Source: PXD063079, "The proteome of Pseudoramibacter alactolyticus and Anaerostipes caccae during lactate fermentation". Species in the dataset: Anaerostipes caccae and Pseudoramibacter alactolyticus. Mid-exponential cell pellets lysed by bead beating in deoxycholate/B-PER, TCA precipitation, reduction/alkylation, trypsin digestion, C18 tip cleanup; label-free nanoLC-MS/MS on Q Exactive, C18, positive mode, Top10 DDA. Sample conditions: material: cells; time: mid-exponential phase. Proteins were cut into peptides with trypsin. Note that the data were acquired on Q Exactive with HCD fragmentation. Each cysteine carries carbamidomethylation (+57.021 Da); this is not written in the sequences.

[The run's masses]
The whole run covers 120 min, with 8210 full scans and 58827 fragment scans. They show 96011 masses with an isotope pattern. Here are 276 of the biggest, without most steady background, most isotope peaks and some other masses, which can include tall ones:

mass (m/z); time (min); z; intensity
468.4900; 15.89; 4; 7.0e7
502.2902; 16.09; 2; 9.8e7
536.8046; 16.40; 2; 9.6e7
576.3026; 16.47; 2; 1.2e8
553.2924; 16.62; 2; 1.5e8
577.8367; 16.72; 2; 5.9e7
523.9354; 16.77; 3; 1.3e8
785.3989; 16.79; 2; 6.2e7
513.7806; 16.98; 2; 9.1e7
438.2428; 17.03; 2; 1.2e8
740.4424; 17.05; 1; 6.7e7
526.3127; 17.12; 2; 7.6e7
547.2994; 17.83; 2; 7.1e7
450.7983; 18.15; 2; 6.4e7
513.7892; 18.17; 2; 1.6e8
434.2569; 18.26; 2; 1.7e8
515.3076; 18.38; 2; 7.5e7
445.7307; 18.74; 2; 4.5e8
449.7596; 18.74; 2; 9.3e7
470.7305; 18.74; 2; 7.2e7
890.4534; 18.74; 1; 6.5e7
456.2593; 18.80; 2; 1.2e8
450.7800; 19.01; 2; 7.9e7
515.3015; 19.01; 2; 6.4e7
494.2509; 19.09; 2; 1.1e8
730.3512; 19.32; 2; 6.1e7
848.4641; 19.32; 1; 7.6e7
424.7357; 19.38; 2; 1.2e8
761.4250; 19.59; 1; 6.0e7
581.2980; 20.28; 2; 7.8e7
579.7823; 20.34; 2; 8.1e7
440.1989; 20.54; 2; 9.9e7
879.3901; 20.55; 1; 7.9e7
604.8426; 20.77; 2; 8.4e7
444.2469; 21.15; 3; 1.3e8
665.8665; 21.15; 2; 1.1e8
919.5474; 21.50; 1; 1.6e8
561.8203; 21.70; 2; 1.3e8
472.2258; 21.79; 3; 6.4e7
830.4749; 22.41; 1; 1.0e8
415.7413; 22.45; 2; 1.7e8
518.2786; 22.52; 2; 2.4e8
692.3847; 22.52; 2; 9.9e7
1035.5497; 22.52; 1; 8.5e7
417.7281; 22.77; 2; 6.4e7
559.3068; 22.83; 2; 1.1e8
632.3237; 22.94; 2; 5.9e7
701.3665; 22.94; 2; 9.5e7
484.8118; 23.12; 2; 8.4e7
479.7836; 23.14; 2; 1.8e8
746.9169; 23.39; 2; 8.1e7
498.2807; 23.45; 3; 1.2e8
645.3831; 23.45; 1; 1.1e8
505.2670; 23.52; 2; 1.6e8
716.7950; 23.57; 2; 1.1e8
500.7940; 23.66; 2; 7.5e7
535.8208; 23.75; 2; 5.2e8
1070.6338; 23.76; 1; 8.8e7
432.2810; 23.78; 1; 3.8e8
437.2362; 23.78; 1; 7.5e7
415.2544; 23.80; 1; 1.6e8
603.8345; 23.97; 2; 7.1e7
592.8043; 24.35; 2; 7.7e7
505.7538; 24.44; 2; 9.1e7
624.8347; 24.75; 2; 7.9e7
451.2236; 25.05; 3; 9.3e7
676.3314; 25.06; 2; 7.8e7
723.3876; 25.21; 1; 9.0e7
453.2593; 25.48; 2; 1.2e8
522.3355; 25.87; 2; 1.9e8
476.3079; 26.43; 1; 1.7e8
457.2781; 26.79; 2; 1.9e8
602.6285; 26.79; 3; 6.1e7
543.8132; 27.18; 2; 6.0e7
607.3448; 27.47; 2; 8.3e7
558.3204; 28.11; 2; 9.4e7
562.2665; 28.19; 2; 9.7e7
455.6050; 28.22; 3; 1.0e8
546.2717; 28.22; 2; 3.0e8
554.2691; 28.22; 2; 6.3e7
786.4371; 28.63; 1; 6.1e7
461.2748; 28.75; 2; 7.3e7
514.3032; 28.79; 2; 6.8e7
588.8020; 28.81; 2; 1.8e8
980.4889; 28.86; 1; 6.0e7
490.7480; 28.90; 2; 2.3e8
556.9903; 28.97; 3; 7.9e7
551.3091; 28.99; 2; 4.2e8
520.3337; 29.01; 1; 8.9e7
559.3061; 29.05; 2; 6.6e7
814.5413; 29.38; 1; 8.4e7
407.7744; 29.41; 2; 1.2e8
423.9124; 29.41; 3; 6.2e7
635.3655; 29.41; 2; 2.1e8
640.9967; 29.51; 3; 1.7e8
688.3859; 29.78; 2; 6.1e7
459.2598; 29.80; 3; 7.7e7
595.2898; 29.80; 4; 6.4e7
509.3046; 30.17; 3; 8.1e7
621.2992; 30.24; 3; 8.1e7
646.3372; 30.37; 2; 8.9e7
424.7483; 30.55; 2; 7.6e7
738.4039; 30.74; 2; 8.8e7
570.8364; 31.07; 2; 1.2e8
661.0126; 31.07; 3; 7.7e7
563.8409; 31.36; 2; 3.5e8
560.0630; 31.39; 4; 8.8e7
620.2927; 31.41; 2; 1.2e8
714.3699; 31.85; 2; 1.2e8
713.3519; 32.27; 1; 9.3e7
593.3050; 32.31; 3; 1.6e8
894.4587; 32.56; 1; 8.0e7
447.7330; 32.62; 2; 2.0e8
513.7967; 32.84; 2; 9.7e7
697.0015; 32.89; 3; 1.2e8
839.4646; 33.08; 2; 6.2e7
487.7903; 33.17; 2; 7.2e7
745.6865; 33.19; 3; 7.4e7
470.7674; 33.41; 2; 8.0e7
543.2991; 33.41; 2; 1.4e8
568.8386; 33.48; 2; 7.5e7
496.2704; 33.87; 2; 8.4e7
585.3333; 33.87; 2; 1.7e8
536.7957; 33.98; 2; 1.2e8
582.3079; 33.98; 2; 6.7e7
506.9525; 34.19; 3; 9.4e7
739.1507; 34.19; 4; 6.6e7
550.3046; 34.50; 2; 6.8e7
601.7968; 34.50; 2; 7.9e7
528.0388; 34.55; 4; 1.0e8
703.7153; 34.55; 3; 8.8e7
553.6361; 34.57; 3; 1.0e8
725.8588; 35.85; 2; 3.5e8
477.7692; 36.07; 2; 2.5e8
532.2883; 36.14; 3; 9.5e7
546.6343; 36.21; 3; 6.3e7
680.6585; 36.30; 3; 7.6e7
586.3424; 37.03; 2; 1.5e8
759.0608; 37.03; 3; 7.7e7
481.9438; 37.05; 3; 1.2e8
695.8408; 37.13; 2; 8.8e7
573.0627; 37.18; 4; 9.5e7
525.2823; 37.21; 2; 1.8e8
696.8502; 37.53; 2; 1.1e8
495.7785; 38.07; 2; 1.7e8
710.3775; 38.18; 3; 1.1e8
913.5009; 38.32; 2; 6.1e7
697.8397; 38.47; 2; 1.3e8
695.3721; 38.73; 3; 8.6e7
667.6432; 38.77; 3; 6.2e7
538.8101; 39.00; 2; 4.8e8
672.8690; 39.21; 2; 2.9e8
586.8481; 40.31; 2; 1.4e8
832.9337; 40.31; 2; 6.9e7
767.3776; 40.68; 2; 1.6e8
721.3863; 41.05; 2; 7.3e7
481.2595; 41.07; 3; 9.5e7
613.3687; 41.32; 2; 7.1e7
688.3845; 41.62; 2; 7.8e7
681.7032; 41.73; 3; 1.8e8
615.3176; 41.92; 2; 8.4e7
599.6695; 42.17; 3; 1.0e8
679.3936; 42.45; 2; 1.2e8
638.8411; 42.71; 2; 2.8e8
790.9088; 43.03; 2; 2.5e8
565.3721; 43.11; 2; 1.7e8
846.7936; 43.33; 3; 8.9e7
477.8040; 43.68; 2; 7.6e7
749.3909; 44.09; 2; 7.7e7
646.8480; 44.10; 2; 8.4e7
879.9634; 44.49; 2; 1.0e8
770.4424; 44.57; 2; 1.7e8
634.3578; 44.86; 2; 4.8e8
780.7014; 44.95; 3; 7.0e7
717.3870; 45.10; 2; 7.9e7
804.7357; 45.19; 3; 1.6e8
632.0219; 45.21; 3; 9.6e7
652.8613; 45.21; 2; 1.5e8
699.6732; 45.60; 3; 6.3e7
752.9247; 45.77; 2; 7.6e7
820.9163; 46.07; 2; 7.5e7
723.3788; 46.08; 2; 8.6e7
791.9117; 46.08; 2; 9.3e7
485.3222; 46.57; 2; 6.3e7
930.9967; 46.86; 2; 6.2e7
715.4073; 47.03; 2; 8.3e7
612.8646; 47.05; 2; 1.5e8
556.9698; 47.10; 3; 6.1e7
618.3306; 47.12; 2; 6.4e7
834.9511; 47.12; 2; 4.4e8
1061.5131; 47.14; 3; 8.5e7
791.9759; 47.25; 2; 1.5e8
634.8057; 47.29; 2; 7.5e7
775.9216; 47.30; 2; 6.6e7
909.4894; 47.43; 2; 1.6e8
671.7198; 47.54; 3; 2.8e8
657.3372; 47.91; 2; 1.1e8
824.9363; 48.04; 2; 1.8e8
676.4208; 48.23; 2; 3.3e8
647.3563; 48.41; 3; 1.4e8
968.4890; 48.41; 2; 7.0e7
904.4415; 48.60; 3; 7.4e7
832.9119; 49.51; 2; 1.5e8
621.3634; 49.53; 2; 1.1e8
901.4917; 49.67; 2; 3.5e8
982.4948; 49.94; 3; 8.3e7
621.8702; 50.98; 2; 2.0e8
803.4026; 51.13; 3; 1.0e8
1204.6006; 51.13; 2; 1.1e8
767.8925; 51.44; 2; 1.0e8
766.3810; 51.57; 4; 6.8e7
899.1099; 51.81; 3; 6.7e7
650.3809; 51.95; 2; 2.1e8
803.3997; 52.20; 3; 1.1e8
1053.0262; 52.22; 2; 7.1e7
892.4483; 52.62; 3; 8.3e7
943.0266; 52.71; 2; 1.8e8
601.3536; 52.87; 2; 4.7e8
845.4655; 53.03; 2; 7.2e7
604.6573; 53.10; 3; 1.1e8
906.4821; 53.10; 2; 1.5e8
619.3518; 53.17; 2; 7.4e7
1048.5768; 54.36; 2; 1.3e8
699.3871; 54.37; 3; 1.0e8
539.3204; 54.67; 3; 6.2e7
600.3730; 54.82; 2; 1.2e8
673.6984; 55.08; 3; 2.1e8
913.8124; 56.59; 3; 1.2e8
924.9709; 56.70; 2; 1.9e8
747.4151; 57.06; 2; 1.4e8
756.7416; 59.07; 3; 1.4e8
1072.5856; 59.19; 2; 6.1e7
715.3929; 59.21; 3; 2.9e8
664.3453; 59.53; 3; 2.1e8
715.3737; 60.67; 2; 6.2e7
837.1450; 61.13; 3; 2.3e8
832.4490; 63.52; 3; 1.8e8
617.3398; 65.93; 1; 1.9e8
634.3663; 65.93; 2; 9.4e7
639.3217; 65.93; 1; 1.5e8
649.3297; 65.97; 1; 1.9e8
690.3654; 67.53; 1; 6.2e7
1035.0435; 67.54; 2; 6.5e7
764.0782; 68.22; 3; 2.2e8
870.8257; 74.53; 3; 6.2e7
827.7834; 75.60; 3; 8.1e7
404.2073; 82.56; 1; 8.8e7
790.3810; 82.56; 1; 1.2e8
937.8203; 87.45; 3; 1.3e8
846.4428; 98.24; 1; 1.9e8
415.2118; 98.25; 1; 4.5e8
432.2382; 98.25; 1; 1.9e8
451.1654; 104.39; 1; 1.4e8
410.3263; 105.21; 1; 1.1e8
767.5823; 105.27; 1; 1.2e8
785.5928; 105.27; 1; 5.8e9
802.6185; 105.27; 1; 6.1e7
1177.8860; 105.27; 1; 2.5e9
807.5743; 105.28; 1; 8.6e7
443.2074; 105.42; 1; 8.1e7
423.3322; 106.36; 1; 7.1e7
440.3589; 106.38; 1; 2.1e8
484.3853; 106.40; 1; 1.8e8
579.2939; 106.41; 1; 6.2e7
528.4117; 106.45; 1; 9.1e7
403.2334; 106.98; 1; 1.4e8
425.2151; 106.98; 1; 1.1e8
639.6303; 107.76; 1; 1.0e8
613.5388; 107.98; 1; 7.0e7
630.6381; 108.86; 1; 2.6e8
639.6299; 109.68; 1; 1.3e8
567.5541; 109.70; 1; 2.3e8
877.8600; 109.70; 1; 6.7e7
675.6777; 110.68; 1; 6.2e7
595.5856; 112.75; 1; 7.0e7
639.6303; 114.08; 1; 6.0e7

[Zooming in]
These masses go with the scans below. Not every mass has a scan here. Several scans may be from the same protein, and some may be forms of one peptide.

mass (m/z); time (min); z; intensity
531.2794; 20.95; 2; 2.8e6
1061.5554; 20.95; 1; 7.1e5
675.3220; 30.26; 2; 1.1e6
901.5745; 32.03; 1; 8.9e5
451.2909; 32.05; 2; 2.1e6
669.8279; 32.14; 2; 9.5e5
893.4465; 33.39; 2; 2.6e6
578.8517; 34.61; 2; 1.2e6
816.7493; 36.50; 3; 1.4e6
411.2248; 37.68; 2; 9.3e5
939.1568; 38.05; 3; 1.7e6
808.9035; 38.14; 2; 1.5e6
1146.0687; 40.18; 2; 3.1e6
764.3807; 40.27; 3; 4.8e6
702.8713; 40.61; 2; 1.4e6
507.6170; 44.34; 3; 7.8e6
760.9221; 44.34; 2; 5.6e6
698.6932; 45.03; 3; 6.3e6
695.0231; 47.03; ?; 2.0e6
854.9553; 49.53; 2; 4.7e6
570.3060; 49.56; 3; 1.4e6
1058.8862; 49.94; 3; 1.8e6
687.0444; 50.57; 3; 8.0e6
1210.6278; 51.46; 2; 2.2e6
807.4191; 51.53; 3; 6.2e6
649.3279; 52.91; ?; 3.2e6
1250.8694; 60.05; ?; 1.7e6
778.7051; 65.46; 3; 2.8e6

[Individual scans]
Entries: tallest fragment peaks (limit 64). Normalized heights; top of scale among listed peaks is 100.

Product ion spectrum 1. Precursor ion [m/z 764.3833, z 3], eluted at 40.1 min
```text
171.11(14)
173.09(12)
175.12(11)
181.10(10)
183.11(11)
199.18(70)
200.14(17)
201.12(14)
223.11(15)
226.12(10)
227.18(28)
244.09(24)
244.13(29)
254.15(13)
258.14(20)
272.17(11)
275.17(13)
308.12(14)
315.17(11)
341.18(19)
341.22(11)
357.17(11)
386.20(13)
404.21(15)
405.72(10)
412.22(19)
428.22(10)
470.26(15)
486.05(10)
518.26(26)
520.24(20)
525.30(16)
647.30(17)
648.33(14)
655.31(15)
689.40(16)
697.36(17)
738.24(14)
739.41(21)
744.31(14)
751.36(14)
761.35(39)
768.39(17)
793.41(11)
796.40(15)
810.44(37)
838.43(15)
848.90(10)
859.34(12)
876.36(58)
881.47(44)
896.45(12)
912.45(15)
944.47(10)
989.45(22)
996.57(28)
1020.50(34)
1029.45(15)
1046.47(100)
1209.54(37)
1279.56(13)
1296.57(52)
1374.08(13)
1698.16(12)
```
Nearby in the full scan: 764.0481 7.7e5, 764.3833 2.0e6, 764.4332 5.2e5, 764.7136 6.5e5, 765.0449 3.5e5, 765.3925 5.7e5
Assignment: IINEPTAAALSYGLDNENEQK isolated at M+1
Reliability: confident
Protein: Chaperone protein DnaK (dnaK, B0ME07, Anaerostipes caccae)
Fragment matches: 1046.47 [y9] | 199.18 [a2] | 876.36 [y7] | 1296.57 [y11] | 881.47 [b9] | 761.35 [y6] | 810.44 [b8] | 1209.54 [y10] | 244.13 [int. TAA] | 227.18 [b2] | 518.26 [y4] | 244.09 [int. NE] | 989.45 [y8] | 739.41 [b7] | 258.14 [y2-NH3] | 341.18 [int. PTAA] | 412.22 [int. PTAAA] | 647.30 [y5] | 525.30 [int. PTAAAL] | 404.21 [y3] | 470.26 [b4] | 1029.45 [y9-NH3] | 201.12 [int. LS] | 171.11 [int. GL] | 744.31 [y6-NH3] | 308.12 [int. SYG] | 1279.56 [y11-NH3] | 275.17 [y2] | 386.20 [y3-H2O] | 859.34 [y7-NH3] | 173.09 [int. TA] | 793.41 [b8-NH3] | 357.17 [int. INE] | 341.22 [b3] | 183.11 [int. LS-H2O] | 315.17 [int. TAAA] | 226.12 [int. TAA-H2O]

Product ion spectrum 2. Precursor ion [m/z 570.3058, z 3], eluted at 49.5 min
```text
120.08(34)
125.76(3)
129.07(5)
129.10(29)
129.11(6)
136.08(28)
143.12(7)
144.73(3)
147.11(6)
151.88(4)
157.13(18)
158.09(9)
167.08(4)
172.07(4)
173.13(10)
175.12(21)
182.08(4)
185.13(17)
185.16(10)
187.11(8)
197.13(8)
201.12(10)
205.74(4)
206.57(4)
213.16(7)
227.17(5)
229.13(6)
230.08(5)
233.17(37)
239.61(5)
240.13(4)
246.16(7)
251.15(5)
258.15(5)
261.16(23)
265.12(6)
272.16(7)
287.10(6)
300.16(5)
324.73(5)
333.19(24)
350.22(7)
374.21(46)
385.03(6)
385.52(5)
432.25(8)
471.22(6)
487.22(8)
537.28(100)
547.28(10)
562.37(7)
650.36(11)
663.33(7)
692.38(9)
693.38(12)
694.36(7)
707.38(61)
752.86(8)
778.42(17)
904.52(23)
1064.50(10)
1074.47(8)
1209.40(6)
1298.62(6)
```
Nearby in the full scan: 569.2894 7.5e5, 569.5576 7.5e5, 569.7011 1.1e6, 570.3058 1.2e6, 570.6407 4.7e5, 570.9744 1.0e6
Assignment: FILASLGNDAGIYGAAR
Reliability: confident
Protein: Glucokinase (ANACAC_00636, B0MAR0, Anaerostipes caccae)
Fragment matches: 537.28 [y5] | 707.38 [y7] | 374.21 [y4] | 233.17 [a2] | 120.08 [Imm-F] | 136.08 [Imm-Y] | 261.16 [b2] | 175.12 [y1] | 157.13 [int. LA-CO] | 185.13 [int. LA] | 778.42 [y8] | 650.36 [y6] | 201.12 [int. SL] | 173.13 [int. SL-CO] | 1064.50 [y11] | 158.09 [y1-NH3] | 272.16 [int. LAS] | 246.16 [y2] | 229.13 [y2-NH3] | 287.10 [int. GND] | 227.17 [int. IL] | 258.15 [int. SLG] | 230.08 [int. ND] | 300.16 [y3-NH3] | 129.07 [int. AG] | 172.07 [int. GN] | 240.13 [int. SLG-H2O]

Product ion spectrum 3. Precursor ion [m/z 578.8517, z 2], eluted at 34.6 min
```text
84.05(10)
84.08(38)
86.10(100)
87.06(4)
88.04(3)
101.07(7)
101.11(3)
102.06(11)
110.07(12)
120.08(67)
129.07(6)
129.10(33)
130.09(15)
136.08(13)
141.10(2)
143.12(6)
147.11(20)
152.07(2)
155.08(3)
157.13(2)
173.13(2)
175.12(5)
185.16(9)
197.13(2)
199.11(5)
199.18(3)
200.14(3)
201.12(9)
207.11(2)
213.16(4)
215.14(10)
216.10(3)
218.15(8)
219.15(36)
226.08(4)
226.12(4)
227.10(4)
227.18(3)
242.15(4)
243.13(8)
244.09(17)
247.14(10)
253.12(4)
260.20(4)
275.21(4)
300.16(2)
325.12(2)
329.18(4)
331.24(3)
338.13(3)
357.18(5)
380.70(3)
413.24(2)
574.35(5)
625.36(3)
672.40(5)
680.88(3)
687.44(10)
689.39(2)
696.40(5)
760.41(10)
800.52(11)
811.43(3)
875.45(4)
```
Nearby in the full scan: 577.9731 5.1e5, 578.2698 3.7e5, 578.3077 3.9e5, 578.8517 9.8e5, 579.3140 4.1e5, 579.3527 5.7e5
Assignment: AGDILLDAIKK
Reliability: confident
Protein: Glucokinase (ANACAC_00636, B0MAR0, Anaerostipes caccae)
Fragment matches: 86.10 [Imm-L/I] | 84.08 [Imm-K-NH3] | 129.10 [y1-H2O] | 147.11 [y1] | 244.09 [b3] | 130.09 [y1-NH3] | 800.52 [y7] | 687.44 [y6] | 101.07 [a2] | 129.07 [b2] | 357.18 [b4] | 574.35 [y5] | 329.18 [a4] | 275.21 [y2] | 226.08 [b3-H2O] | 216.10 [a3] | 101.11 [Imm-K] | 88.04 [Imm-D] | 300.16 [int. LDA] | 413.24 [int. LLDA]

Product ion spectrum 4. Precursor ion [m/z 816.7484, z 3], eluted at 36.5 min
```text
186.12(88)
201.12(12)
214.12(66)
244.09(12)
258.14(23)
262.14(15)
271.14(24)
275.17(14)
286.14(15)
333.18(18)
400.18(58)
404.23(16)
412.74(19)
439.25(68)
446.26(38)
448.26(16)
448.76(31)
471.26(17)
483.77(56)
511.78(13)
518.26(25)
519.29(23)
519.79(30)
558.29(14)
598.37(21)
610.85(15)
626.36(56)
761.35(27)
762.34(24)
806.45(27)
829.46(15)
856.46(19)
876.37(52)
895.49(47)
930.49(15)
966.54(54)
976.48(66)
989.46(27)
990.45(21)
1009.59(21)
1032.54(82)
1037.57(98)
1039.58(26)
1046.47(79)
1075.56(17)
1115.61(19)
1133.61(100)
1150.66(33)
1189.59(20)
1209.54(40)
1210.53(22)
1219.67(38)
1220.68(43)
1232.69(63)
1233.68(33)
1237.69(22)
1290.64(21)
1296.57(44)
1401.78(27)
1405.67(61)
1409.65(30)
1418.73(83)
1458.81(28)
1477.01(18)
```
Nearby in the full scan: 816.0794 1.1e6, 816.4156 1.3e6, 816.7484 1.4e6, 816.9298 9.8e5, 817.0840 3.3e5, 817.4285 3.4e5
Assignment: RIINEPTAAALSYGLDNENEQK isolated at M+2
Reliability: confident
Protein: Chaperone protein DnaK (dnaK, B0ME07, Anaerostipes caccae)
Fragment matches: 1037.57 [b10] | 1046.47 [y9] | 439.25 [b8-H2O++] | 214.12 [int. AAA] | 400.18 [int. GLDN] | 626.36 [b5] | 483.77 [b9++] | 966.54 [b9] | 876.37 [y7] | 895.49 [b8] | 1296.57 [y11] | 1220.68 [b12-H2O isotope] | 1209.54 [y10] | 1219.67 [b12-H2O] | 1150.66 [b11] | 448.76 [b8++ isotope] | 519.79 [b10++ isotope] | 1409.65 [y12] | 806.45 [b7-H2O] | 989.46 [y8] | 761.35 [y6] | 518.26 [y4] | 258.14 [y2-NH3] | 519.29 [b10++] | 1237.69 [b12] | 598.37 [a5] | 412.74 [b7++] | 448.26 [b8++] | 286.14 [int. GLD] | 275.17 [y2] | 244.09 [int. NE] | 201.12 [int. LS]

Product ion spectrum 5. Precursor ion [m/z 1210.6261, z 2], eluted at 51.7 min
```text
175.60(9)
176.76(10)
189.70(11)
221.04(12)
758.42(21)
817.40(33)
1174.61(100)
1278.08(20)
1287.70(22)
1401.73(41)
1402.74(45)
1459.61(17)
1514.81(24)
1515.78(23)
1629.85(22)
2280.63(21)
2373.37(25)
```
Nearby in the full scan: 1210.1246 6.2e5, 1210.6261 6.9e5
Assignment: ELSSATTTNINLPFITATNEGPK isolated at M+1
Reliability: tentative
Other possibilities: ELSSATTTN[Deamidated]INLPFITATNEGPK - doubtful
Protein: Chaperone protein DnaK (dnaK, B0ME07, Anaerostipes caccae), if the peptide is right
Fragment matches, taking the likeliest candidate: 1174.61 [y11] | 1402.74 [y13 isotope] | 1401.73 [y13] | 817.40 [y8] | 1514.81 [y14] | 1287.70 [y12]

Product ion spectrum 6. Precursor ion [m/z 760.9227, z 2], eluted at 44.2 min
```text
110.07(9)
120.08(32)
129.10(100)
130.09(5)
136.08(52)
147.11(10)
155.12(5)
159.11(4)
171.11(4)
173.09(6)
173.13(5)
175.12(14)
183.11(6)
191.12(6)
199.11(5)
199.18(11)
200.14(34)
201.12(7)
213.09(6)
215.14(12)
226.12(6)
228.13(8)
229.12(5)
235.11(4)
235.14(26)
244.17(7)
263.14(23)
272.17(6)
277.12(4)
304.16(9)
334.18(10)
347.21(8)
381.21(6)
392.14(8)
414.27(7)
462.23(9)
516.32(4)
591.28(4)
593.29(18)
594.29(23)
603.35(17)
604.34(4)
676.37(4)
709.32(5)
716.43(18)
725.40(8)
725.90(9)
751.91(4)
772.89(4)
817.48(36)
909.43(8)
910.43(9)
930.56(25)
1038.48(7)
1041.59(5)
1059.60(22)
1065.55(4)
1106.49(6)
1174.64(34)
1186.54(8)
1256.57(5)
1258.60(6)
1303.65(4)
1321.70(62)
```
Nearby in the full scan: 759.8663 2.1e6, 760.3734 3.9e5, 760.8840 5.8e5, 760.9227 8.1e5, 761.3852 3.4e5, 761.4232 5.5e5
Assignment: AKFDELTLSLVER
Reliability: confident
Protein: Chaperone protein DnaK (dnaK, B0ME07, Anaerostipes caccae)
Fragment matches: 1321.70 [y11] | 817.48 [y7] | 1174.64 [y10] | 200.14 [b2] | 120.08 [Imm-F] | 930.56 [y8] | 1059.60 [y9] | 716.43 [y6] | 603.35 [y5] | 175.12 [y1] | 215.14 [int. LT] | 304.16 [y2] | 725.90 [y12++ isotope] | 462.23 [b4] | 725.40 [y12++] | 347.21 [b3] | 392.14 [int. FDE] | 201.12 [int. LS] | 183.11 [b2-NH3] | 173.13 [int. LS-CO] | 229.12 [int. VE] | 1041.59 [y9-H2O] | 751.91 [prec-H2O++] | 591.28 [b5] | 516.32 [y4]

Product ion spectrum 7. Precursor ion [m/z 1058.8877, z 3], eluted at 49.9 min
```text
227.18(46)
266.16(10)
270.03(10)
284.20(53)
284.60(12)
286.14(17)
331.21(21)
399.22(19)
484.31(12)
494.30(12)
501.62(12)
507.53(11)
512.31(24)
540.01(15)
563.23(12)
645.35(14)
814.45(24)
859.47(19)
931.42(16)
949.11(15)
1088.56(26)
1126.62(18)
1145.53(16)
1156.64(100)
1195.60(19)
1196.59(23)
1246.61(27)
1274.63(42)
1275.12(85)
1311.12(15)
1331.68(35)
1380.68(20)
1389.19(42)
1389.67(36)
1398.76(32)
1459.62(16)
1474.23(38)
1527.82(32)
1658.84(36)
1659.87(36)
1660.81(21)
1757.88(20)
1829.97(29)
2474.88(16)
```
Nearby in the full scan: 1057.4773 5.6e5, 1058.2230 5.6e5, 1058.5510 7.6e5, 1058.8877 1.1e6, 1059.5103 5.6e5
Assignment: IIGIDLGTTNSCVAVMEGGKPTVITNAEGVR isolated at M+2
Reliability: leaning
Other possibilities: IIGIDLGTTN[Deamidated]SCVAVMEGGKPTVITNAEGVR isolated at M+1 - doubtful
Protein: Chaperone protein DnaK (dnaK, B0ME07, Anaerostipes caccae)
Fragment matches, taking the likeliest candidate: 1156.64 [y11] | 1275.12 [y25++ isotope] | 284.20 [b3] | 227.18 [b2] | 1274.63 [y25++] | 1658.84 [y16] | 1398.76 [y14] | 1527.82 [y15] | 512.31 [b5] | 331.21 [y3] | 859.47 [y8] | 399.22 [int. IGID] | 1195.60 [y23++] | 286.14 [int. GID] | 484.31 [a5] | 494.30 [b5-H2O]

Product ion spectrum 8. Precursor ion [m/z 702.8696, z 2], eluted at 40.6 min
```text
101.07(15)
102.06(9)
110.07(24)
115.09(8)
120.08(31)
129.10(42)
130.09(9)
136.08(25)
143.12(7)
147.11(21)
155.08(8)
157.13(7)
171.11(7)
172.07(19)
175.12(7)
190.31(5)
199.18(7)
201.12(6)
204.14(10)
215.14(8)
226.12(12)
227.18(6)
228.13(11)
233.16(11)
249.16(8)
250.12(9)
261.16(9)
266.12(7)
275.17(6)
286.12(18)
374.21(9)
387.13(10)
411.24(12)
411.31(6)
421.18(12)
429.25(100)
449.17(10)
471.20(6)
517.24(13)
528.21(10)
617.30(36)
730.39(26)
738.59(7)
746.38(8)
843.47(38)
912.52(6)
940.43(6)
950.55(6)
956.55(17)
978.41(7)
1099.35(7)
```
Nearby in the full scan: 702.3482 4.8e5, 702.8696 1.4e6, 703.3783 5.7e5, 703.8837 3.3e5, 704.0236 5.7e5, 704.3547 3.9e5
Assignment: GNNYILIGMPGAGK
Reliability: confident
Protein: Shikimate kinase (aroK, B0MHW5, Anaerostipes caccae)
Fragment matches: 429.25 [y5] | 129.10 [y1-H2O] | 843.47 [y9] | 617.30 [y7] | 730.39 [y8] | 136.08 [Imm-Y] | 147.11 [y1] | 172.07 [b2] | 286.12 [b3] | 956.55 [y10] | 226.12 [int. PGA] | 421.18 [a4] | 449.17 [b4] | 204.14 [y2] | 130.09 [y1-NH3] | 155.08 [int. PG] | 171.11 [int. IG] | 199.18 [int. IL-CO] | 143.12 [int. IG-CO] | 227.18 [int. IL] | 275.17 [y3]

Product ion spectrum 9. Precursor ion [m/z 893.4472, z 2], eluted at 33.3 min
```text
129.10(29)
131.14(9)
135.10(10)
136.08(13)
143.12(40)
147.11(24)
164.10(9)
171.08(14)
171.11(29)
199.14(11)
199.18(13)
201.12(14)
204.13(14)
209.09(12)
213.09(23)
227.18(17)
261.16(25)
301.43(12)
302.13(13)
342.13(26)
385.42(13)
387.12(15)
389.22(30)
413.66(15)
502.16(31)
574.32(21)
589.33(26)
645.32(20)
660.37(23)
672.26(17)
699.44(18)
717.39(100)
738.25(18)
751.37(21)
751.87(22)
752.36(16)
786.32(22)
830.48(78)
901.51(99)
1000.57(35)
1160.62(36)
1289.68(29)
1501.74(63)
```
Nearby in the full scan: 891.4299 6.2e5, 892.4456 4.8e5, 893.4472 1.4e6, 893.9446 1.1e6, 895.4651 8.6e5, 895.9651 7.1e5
Assignment: GINPDECVAIGASIQGGK
Reliability: confident
Protein: Chaperone protein DnaK (dnaK, B0ME07, Anaerostipes caccae)
Fragment matches: 717.39 [y8] | 901.51 [y10] | 830.48 [y9] | 1501.74 [y15] | 143.12 [a2] | 1160.62 [y12] | 1000.57 [y11] | 502.16 [int. PDEC] | 389.22 [y4] | 1289.68 [y13] | 171.11 [b2] | 129.10 [y1-H2O] | 342.13 [int. PDE] | 589.33 [y6] | 261.16 [y3] | 147.11 [y1] | 213.09 [int. PD] | 660.37 [y7] | 786.32 [b7] | 751.37 [y15++] | 201.12 [int. SI] | 204.13 [y2]

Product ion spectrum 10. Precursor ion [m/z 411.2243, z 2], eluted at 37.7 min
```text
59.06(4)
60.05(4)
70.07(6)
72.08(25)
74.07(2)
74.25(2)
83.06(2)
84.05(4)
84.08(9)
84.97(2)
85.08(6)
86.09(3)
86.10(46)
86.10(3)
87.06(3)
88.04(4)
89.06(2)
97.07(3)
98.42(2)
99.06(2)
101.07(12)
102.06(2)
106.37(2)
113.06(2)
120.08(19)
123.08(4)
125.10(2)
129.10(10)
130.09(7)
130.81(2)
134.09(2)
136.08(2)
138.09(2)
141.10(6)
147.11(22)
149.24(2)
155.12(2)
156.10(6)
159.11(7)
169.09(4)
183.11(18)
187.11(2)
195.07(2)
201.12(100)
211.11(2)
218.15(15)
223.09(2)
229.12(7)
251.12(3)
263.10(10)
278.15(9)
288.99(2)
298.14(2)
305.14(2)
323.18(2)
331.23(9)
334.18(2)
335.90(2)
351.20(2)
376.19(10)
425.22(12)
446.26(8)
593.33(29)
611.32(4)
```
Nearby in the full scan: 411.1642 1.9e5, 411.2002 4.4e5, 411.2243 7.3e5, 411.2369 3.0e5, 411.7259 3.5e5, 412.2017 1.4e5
Assignment: DIFDLAK
Reliability: confident
Protein: Glucokinase (ANACAC_00636, B0MAR0, Anaerostipes caccae)
Fragment matches: 201.12 [a2] | 86.10 [Imm-L/I] | 593.33 [y5] | 147.11 [y1] | 120.08 [Imm-F] | 218.15 [y2] | 376.19 [b3] | 129.10 [y1-H2O] | 263.10 [int. FD] | 84.08 [Imm-K-NH3] | 331.23 [y3] | 446.26 [y4] | 130.09 [y1-NH3] | 229.12 [b2] | 88.04 [a1] | 211.11 [b2-H2O]

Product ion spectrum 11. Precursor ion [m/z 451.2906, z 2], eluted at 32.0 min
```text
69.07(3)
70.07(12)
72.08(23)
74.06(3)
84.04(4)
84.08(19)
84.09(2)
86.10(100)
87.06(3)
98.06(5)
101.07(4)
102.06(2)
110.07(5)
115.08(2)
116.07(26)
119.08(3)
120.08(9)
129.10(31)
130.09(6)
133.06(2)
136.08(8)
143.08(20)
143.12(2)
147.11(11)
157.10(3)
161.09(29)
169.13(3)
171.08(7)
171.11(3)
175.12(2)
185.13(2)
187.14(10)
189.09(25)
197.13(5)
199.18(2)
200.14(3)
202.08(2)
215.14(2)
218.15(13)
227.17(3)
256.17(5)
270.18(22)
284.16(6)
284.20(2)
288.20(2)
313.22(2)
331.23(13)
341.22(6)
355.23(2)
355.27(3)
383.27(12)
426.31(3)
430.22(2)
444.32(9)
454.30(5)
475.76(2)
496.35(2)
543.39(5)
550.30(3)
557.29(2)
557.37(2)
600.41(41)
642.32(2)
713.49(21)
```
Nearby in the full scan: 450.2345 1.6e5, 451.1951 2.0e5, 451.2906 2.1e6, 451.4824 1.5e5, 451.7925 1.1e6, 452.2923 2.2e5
Assignment: STIGVLLAK
Reliability: confident
Protein: Shikimate kinase (aroK, B0MHW5, Anaerostipes caccae)
Fragment matches: 86.10 [Imm-L/I] | 600.41 [y6] | 129.10 [y1-H2O] | 161.09 [a2] | 189.09 [b2] | 72.08 [Imm-V] | 270.18 [int. IGV] | 713.49 [y7] | 84.08 [Imm-K-NH3] | 331.23 [y3] | 218.15 [y2] | 383.27 [int. IGVL] | 147.11 [y1] | 187.14 [int. TI-CO] | 444.32 [y4] | 171.08 [b2-H2O] | 130.09 [y1-NH3] | 284.16 [b3-H2O] | 543.39 [y5] | 197.13 [int. TI-H2O] | 157.10 [int. GV] | 74.06 [Imm-T] | 171.11 [int. IG] | 200.14 [y2-H2O] | 426.31 [y4-H2O] | 227.17 [int. LL] | 143.12 [int. IG-CO] | 215.14 [int. TI] | 199.18 [int. LL-CO] | 185.13 [int. LA] | 313.22 [y3-H2O]

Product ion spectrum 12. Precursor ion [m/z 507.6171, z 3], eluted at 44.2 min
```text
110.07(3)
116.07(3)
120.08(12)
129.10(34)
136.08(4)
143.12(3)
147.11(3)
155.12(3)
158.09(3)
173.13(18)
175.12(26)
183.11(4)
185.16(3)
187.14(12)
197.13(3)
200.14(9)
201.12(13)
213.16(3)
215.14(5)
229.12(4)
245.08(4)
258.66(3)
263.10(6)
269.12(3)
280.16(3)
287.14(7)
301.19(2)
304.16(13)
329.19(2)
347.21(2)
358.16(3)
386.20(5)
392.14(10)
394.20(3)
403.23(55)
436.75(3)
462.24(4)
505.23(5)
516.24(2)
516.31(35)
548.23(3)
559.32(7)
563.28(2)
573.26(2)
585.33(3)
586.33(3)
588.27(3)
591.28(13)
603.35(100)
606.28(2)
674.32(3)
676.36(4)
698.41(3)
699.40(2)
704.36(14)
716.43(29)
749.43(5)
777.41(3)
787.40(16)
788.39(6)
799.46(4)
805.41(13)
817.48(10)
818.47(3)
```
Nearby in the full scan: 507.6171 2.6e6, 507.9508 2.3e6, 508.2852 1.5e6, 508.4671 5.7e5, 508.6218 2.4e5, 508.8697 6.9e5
The same neutral mass as scan 6, at another charge and at about the same time. The peaks in common include that scan's b4, b5, y1, y2, y4, y5, y6 and y7.
Assignment: AKFDELTLSLVER
Reliability: confident
Protein: Chaperone protein DnaK (dnaK, B0ME07, Anaerostipes caccae)
Fragment matches: 603.35 [y5] | 403.23 [y3] | 516.31 [y4] | 716.43 [y6] | 175.12 [y1] | 173.13 [int. LS-CO] | 787.40 [b7-H2O] | 704.36 [b6] | 805.41 [b7] | 591.28 [b5] | 304.16 [y2] | 201.12 [int. LS] | 120.08 [Imm-F] | 187.14 [int. LT-CO] | 392.14 [int. FDE] | 817.48 [y7] | 200.14 [b2] | 287.14 [y2-NH3] | 263.10 [int. FD] | 505.23 [int. FDEL] | 215.14 [int. LT] | 386.20 [y3-NH3] | 229.12 [int. VE] | 462.24 [b4] | 245.08 [int. DE] | 799.46 [y7-H2O] | 183.11 [b2-NH3] | 698.41 [y6-H2O] | 158.09 [y1-NH3] | 585.33 [y5-H2O] | 777.41 [a7] | 185.16 [int. LV-CO] | 197.13 [int. LT-H2O] | 358.16 [int. DEL] | 394.20 [b7-H2O++] | 213.16 [int. LV] | 258.66 [y4++] | 573.26 [b5-H2O] | 699.40 [y6-NH3] | 347.21 [b3] | 563.28 [a5] | 329.19 [b3-H2O]

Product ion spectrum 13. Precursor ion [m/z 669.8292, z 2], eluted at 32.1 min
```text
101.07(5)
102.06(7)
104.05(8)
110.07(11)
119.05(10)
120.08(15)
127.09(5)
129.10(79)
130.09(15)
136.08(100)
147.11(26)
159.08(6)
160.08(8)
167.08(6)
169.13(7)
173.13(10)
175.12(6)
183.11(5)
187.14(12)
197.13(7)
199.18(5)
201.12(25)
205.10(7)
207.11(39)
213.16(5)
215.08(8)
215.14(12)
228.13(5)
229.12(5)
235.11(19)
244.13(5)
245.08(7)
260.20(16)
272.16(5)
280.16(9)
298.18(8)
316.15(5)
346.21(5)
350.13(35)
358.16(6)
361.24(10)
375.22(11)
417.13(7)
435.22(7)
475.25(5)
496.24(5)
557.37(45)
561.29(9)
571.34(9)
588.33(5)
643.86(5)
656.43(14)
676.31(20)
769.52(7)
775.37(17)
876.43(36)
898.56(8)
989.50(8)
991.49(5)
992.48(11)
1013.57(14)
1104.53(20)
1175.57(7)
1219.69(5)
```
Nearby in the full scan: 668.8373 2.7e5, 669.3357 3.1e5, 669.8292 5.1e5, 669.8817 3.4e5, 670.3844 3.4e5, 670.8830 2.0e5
Assignment: YADITVDADDLK
Reliability: confident
Protein: Shikimate kinase (aroK, B0MHW5, Anaerostipes caccae)
Fragment matches: 136.08 [Imm-Y] | 129.10 [y1-H2O] | 207.11 [a2] | 876.43 [y8] | 350.13 [b3] | 147.11 [y1] | 201.12 [int. TV] | 676.31 [y6] | 1104.53 [y10] | 235.11 [b2] | 775.37 [y7] | 260.20 [y2] | 130.09 [y1-NH3] | 215.14 [int. IT] | 187.14 [int. IT-CO] | 375.22 [y3] | 173.13 [int. TV-CO] | 561.29 [y5] | 989.50 [y9] | 1175.57 [y11] | 417.13 [int. DADD] | 197.13 [int. IT-H2O] | 316.15 [int. TVD] | 229.12 [int. DI] | 183.11 [int. TV-H2O]

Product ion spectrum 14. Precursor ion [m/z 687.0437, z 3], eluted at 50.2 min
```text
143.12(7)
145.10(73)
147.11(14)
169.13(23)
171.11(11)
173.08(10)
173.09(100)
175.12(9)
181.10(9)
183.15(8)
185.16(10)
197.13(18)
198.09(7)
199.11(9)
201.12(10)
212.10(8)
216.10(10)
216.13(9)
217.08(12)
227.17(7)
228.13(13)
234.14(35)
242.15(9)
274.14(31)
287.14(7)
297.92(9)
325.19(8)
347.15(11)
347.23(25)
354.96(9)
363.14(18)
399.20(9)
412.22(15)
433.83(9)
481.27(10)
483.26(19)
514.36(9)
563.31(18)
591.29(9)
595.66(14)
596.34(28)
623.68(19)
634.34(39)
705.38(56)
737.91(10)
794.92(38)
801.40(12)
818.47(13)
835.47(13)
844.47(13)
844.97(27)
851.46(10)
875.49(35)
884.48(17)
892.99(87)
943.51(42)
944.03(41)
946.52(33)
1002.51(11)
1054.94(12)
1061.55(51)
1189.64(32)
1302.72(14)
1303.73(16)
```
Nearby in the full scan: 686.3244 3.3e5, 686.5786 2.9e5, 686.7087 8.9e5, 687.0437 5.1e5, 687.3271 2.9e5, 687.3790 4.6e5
Assignment: TATPVNTALKDAGIAASELSK isolated at M+1
Reliability: confident
Protein: Chaperone protein DnaK (dnaK, B0ME07, Anaerostipes caccae)
Fragment matches: 173.09 [b2] | 892.99 [y18++] | 145.10 [a2] | 705.38 [y7] | 1061.55 [y11] | 943.51 [y19++] | 634.34 [y6] | 794.92 [y16++] | 234.14 [y2] | 875.49 [y9] | 946.52 [y10] | 1189.64 [y12] | 274.14 [b3] | 844.97 [y17++ isotope] | 347.23 [y3] | 169.13 [int. PV-CO] | 483.26 [int. PVNTA] | 197.13 [int. PV] | 563.31 [y5] | 884.48 [y18-NH3++] | 1303.73 [y13 isotope] | 412.22 [int. TPVN] | 1302.72 [y13] | 595.66 [y18+++] | 147.11 [y1] | 835.47 [y17-H2O++] | 818.47 [y8] | 844.47 [y17++] | 217.08 [int. SE] | 171.11 [int. GI] | 216.10 [int. NT] | 851.46 [b9-H2O] | 201.12 [int. LS] | 737.91 [y15++] | 216.13 [y2-H2O] | 199.11 [int. TP] | 181.10 [int. TP-H2O] | 242.15 [int. AGI] | 287.14 [int. NTA] | 198.09 [int. NT-H2O] | 143.12 [int. GI-CO]

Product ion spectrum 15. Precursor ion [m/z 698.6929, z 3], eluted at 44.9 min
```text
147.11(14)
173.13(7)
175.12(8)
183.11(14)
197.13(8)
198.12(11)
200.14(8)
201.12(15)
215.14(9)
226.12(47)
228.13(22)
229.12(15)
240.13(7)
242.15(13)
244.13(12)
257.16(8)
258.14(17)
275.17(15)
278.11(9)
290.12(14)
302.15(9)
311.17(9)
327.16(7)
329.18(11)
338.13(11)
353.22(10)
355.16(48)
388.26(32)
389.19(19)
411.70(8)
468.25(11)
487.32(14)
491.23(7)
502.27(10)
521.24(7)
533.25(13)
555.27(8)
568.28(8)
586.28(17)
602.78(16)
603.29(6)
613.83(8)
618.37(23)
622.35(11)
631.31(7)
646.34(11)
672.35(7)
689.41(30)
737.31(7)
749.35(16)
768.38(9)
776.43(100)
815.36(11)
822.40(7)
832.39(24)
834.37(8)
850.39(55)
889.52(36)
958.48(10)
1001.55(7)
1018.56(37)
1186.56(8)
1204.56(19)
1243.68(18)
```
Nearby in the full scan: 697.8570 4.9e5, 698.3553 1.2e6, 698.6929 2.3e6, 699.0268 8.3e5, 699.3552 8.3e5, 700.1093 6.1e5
Assignment: IDDKNYTPQEISAMVLQK isolated at M+1
Reliability: confident
Protein: Chaperone protein DnaK (dnaK, B0ME07, Anaerostipes caccae)
Fragment matches: 776.43 [y7] | 850.39 [b7] | 355.16 [int. PQE] | 226.12 [int. PQ] | 1018.56 [y9] | 889.52 [y8] | 388.26 [y3] | 689.41 [y6] | 832.39 [b7-H2O] | 618.37 [y5] | 1204.56 [b10] | 389.19 [int. SAMV] | 1243.68 [y11] | 586.28 [b5] | 258.14 [y2-NH3] | 602.78 [b10++] | 749.35 [b6] | 229.12 [b2] | 275.17 [y2] | 201.12 [a2] | 487.32 [y4] | 290.12 [int. SAM] | 147.11 [y1] | 242.15 [int. LQ] | 244.13 [int. DK] | 468.25 [int. PQEI] | 198.12 [int. PQ-CO] | 622.35 [y11++] | 302.15 [int. AMV] | 278.11 [int. NY] | 613.83 [y11-NH3++] | 257.16 [y2-H2O] | 1186.56 [b10-H2O] | 568.28 [b5-H2O] | 1001.55 [y9-NH3] | 327.16 [int. TPQ] | 822.40 [a7]

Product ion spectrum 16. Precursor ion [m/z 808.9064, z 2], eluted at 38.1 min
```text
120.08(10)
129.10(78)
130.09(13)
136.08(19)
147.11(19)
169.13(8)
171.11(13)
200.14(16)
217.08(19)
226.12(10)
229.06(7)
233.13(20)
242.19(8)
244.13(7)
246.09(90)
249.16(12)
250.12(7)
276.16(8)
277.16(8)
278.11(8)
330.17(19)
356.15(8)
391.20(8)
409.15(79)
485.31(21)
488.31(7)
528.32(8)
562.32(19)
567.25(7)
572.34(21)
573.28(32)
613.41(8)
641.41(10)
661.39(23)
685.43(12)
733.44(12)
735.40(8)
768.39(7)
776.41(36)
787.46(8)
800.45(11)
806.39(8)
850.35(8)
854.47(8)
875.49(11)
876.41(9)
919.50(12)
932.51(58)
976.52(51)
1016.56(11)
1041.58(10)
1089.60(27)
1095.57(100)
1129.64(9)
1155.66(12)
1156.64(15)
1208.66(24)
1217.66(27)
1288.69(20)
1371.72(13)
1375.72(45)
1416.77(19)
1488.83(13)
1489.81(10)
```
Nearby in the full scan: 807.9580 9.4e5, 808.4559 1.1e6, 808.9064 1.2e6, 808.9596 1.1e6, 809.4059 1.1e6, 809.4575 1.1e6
Assignment: MNYIYGVDVGGTTVK
Reliability: confident
Protein: Glucokinase (ANACAC_00636, B0MAR0, Anaerostipes caccae)
Fragment matches: 1095.57 [y11] | 246.09 [b2] | 409.15 [b3] | 129.10 [y1-H2O] | 932.51 [y10] | 776.41 [y8] | 1208.66 [y12] | 661.39 [y7] | 147.11 [y1] | 136.08 [Imm-Y] | 562.32 [y6] | 130.09 [y1-NH3] | 1371.72 [y13] | 249.16 [int. YI-CO] | 875.49 [y9] | 277.16 [int. YI] | 391.20 [int. NYI] | 278.11 [int. NY] | 229.06 [b2-NH3] | 250.12 [int. NY-CO]

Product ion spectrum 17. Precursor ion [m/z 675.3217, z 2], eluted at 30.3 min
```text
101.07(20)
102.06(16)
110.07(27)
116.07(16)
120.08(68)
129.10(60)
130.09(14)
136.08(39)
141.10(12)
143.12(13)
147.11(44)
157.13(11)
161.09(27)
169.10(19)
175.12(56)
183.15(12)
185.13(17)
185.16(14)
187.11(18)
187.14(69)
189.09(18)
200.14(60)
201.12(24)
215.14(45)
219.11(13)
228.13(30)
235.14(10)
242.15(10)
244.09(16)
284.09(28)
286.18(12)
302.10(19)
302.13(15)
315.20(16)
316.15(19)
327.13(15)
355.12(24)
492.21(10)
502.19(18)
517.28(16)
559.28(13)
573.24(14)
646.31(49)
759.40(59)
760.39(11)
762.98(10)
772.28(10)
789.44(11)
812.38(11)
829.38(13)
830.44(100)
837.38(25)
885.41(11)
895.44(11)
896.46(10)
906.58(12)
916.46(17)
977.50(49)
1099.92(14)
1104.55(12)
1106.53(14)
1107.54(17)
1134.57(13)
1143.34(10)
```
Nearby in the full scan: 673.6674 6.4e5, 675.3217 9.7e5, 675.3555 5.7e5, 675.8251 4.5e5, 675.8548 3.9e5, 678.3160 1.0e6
Assignment: EGDAFAIEQVDR
Reliability: confident
Protein: Glucokinase (ANACAC_00636, B0MAR0, Anaerostipes caccae)
Fragment matches: 830.44 [y7] | 120.08 [Imm-F] | 759.40 [y6] | 175.12 [y1] | 977.50 [y8] | 646.31 [y5] | 284.09 [b3-H2O] | 355.12 [b4-H2O] | 101.07 [Imm-Q] | 302.10 [b3] | 502.19 [b5-H2O] | 517.28 [y4] | 102.06 [a1] | 244.09 [int. GDA] | 573.24 [b6-H2O]

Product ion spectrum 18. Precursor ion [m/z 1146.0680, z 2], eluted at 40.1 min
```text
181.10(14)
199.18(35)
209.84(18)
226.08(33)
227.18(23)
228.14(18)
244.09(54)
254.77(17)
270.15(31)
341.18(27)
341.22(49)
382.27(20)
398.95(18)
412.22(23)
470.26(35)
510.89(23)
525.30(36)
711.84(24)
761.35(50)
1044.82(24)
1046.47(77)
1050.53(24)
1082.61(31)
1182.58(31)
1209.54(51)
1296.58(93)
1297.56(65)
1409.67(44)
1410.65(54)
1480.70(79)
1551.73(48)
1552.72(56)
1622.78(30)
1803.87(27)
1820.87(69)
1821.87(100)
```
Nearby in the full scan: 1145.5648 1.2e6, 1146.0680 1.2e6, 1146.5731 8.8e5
Assignment: IINEPTAAALSYGLDNENEQK isolated at M+1
Reliability: confident
Protein: Chaperone protein DnaK (dnaK, B0ME07, Anaerostipes caccae)
Fragment matches: 1821.87 [y17 isotope] | 1296.58 [y11] | 1480.70 [y13] | 1046.47 [y9] | 1820.87 [y17] | 1552.72 [y14 isotope] | 244.09 [int. NE] | 1209.54 [y10] | 761.35 [y6] | 341.22 [b3] | 1551.73 [y14] | 1409.67 [y12] | 525.30 [int. PTAAAL] | 470.26 [b4] | 199.18 [a2] | 226.08 [int. NE-H2O] | 270.15 [int. PTA] | 1622.78 [y15] | 341.18 [int. PTAA] | 1803.87 [y17-NH3] | 227.18 [b2] | 228.14 [int. IN]

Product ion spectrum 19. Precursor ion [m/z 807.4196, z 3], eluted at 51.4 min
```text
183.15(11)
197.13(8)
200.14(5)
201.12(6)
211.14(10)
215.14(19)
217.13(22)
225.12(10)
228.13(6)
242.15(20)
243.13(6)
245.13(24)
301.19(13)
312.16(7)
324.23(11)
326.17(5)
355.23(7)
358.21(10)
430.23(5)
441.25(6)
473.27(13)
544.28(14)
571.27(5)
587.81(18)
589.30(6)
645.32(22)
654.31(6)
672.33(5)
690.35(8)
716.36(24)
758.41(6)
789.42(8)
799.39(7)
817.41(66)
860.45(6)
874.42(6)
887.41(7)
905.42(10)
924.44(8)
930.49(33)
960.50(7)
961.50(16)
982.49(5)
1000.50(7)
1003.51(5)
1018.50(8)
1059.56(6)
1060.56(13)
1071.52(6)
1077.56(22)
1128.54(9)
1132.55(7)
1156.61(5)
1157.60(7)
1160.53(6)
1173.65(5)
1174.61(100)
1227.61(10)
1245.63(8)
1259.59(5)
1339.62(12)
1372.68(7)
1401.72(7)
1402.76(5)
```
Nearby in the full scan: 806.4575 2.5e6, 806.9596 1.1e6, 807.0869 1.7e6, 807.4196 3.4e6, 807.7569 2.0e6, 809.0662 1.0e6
Assignment: ELSSATTTNINLPFITATNEGPK isolated at M+1
Reliability: confident
Protein: Chaperone protein DnaK (dnaK, B0ME07, Anaerostipes caccae)
Fragment matches: 1174.61 [y11] | 817.41 [y8] | 930.49 [y9] | 716.36 [y7] | 245.13 [int. PF] | 645.32 [y6] | 217.13 [int. PF-CO] | 1077.56 [y10] | 215.14 [a2] | 587.81 [y11++] | 544.28 [y5] | 301.19 [y3] | 183.15 [int. LP-CO] | 211.14 [int. LP] | 358.21 [int. LPF] | 905.42 [b9] | 225.12 [b2-H2O] | 1245.63 [b12] | 1018.50 [b10] | 1132.55 [b11] | 1000.50 [b10-H2O] | 312.16 [b3-H2O] | 799.39 [y8-H2O] | 887.41 [b9-H2O] | 201.12 [int. LS] | 243.13 [b2] | 228.13 [int. NI] | 200.14 [int. NI-CO] | 672.33 [b7-H2O] | 571.27 [b6-H2O] | 430.23 [y4] | 1156.61 [y11-H2O]

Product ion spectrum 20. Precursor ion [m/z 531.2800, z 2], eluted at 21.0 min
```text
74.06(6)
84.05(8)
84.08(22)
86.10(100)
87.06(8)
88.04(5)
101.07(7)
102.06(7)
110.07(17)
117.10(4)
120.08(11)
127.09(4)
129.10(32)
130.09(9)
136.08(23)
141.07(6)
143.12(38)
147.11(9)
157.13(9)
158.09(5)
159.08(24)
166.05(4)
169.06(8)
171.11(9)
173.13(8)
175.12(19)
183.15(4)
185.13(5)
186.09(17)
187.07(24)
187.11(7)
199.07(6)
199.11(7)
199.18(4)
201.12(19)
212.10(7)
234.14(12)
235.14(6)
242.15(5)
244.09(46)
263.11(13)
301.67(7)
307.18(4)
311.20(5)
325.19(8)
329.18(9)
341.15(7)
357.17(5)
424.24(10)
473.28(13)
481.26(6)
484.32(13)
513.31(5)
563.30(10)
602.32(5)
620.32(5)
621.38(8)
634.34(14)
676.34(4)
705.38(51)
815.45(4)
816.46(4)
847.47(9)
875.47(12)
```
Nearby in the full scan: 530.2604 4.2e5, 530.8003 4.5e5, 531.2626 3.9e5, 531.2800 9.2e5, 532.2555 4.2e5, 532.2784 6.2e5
Assignment: DAGIAASELSK
Reliability: confident
Protein: Chaperone protein DnaK (dnaK, B0ME07, Anaerostipes caccae)
Fragment matches: 86.10 [Imm-L/I] | 705.38 [y7] | 244.09 [b3] | 143.12 [int. GI-CO] | 129.10 [y1-H2O] | 187.07 [b2] | 159.08 [a2] | 84.08 [Imm-K-NH3] | 201.12 [int. LS] | 634.34 [y6] | 234.14 [y2] | 563.30 [y5] | 157.13 [int. IA-CO] | 171.11 [int. GI] | 130.09 [y1-NH3] | 147.11 [y1] | 329.18 [a4] | 169.06 [b2-H2O] | 84.05 [Imm-E-H2O] | 173.13 [int. LS-CO] | 102.06 [Imm-E] | 357.17 [b4] | 185.13 [int. IA] | 242.15 [int. AGI] | 88.04 [a1]

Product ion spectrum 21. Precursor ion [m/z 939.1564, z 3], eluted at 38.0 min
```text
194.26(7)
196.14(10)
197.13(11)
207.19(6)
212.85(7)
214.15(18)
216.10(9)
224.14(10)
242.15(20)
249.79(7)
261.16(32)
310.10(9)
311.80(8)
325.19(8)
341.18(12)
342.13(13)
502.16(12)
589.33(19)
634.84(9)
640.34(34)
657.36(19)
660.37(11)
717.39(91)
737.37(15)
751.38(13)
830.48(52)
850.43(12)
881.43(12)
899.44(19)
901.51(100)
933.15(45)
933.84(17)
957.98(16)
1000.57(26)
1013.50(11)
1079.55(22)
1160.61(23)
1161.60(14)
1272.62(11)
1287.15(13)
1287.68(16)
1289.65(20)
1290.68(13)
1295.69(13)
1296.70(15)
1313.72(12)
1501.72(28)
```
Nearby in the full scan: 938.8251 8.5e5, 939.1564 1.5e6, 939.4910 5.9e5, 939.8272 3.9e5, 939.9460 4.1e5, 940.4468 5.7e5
Assignment: QLTGKEPFKGINPDECVAIGASIQGGK isolated at M+1
Reliability: fairly confident
Protein: Chaperone protein DnaK (dnaK, B0ME07, Anaerostipes caccae)
Fragment matches: 901.51 [y10] | 717.39 [y8] | 830.48 [y9] | 933.15 [prec-NH3+++] | 640.34 [b6-NH3] | 261.16 [y3] | 1501.72 [y15] | 1000.57 [y11] | 1160.61 [y12] | 1079.55 [y21++] | 242.15 [b2] | 1289.65 [y13] | 899.44 [b16-NH3++] | 657.36 [b6] | 589.33 [y6] | 214.15 [a2] | 1296.70 [b12-NH3] | 1287.15 [y25++] | 342.13 [int. PDE] | 751.38 [y15++] | 1295.69 [b12-H2O] | 1313.72 [b12] | 502.16 [int. PDEC] | 1272.62 [y13-NH3] | 660.37 [y7] | 224.14 [b2-H2O] | 216.10 [int. GAS] | 325.19 [b3-H2O]

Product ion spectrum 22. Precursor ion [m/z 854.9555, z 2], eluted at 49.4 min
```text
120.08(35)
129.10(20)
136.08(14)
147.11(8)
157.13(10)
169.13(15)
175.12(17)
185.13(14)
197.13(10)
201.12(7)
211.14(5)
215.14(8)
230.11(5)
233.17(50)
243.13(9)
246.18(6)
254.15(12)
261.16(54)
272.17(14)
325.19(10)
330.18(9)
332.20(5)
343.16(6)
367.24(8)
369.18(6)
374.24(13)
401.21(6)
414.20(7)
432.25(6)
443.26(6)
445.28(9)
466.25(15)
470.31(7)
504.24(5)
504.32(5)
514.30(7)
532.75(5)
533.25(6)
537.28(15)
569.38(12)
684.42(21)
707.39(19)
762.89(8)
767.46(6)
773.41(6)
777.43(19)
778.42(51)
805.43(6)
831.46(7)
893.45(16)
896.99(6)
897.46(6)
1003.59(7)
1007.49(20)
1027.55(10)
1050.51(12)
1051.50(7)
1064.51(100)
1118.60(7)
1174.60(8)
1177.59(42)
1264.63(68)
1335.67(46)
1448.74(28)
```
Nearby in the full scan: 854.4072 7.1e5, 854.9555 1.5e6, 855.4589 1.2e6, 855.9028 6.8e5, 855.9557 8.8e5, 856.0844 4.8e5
The same neutral mass as scan 2, at another charge and at about the same time. The peaks in common include that scan's b2, y1, y5, y7, y8 and y11.
Assignment: FILASLGNDAGIYGAAR
Reliability: confident
Protein: Glucokinase (ANACAC_00636, B0MAR0, Anaerostipes caccae)
Fragment matches: 1064.51 [y11] | 1264.63 [y13] | 261.16 [b2] | 778.42 [y8] | 233.17 [a2] | 1335.67 [y14] | 1177.59 [y12] | 120.08 [Imm-F] | 1448.74 [y15] | 684.42 [b7-H2O] | 1007.49 [y10] | 707.39 [y7] | 175.12 [y1] | 893.45 [y9] | 537.28 [y5] | 136.08 [Imm-Y] | 185.13 [int. LA] | 374.24 [b3] | 157.13 [int. LA-CO] | 445.28 [b4] | 514.30 [b5-H2O] | 201.12 [int. SL] | 504.24 [y10++] | 532.75 [y11++]

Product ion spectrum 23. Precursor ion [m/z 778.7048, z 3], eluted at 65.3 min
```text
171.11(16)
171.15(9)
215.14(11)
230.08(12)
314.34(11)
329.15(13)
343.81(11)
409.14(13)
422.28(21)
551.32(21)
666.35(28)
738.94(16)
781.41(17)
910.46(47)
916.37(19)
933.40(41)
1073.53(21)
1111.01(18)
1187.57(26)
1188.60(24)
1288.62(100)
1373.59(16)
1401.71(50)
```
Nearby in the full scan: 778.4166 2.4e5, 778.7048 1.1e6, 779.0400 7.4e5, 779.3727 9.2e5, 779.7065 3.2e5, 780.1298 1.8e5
Assignment: LGGDDFDNVITNYMLDEFKK
Reliability: confident
Protein: Chaperone protein DnaK (dnaK, B0ME07, Anaerostipes caccae)
Fragment matches: 1288.62 [y10] | 1401.71 [y11] | 910.46 [y7] | 933.40 [b9] | 666.35 [y5] | 1187.57 [y9] | 551.32 [y4] | 1073.53 [y8] | 422.28 [y3] | 916.37 [b9-NH3] | 1111.01 [y19++] | 171.11 [b2] | 329.15 [int. DNV] | 230.08 [int. DN] | 215.14 [int. IT]

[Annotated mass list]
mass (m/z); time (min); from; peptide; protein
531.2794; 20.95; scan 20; DAGIAASELSK; dnaK
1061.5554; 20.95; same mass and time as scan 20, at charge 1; DAGIAASELSK; dnaK
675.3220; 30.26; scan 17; EGDAFAIEQVDR; Glucokinase (B0MAR0)
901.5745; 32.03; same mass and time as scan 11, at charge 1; STIGVLLAK; aroK
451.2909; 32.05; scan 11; STIGVLLAK; aroK
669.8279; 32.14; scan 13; YADITVDADDLK; aroK
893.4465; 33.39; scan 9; GINPDECVAIGASIQGGK; dnaK
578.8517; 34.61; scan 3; AGDILLDAIKK; Glucokinase (B0MAR0)
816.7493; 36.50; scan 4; RIINEPTAAALSYGLDNENEQK isolated at M+2; dnaK
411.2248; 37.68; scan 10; DIFDLAK; Glucokinase (B0MAR0)
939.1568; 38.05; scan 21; QLTGKEPFKGINPDECVAIGASIQGGK isolated at M+1; dnaK
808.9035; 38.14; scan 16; MNYIYGVDVGGTTVK; Glucokinase (B0MAR0)
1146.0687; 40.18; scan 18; IINEPTAAALSYGLDNENEQK isolated at M+1; dnaK
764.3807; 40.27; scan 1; IINEPTAAALSYGLDNENEQK isolated at M+1; dnaK
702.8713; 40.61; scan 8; GNNYILIGMPGAGK; aroK
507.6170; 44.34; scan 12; AKFDELTLSLVER; dnaK
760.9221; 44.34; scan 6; AKFDELTLSLVER; dnaK
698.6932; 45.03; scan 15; IDDKNYTPQEISAMVLQK isolated at M+1; dnaK
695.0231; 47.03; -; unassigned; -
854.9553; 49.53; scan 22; FILASLGNDAGIYGAAR; Glucokinase (B0MAR0)
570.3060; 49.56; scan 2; FILASLGNDAGIYGAAR; Glucokinase (B0MAR0)
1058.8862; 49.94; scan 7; IIGIDLGTTNSCVAVMEGGKPTVITNAEGVR isolated at M+2 (uncertain); dnaK
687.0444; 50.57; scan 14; TATPVNTALKDAGIAASELSK isolated at M+1; dnaK
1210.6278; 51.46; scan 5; ELSSATTTNINLPFITATNEGPK isolated at M+1 (uncertain); dnaK, if the peptide is right
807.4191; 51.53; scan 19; ELSSATTTNINLPFITATNEGPK isolated at M+1; dnaK
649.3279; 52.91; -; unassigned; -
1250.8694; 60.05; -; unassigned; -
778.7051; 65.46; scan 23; LGGDDFDNVITNYMLDEFKK; dnaK

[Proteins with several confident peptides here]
- Scans 1, 4, 6, 7, 9, 12, 14, 15, 18, 19, 20, 21 and 23: 11 peptides of Chaperone protein DnaK (dnaK, B0ME07, Anaerostipes caccae). These scans cover residues 4-34, 81-98, 143-164, 198-217, 243-265, 274-307 and 326-352 of its 619 residues. Scan 5 may belong here too.
- Scans 2, 3, 10, 16, 17 and 22: 5 peptides of Glucokinase (ANACAC_00636, B0MAR0, Anaerostipes caccae). These scans cover residues 1-15, 218-236, 266-276 and 291-307 of its 312 residues.
- Scans 8, 11 and 13: 3 peptides of Shikimate kinase (aroK, B0MHW5, Anaerostipes caccae). These scans cover residues 6-28 and 145-156 of its 169 residues.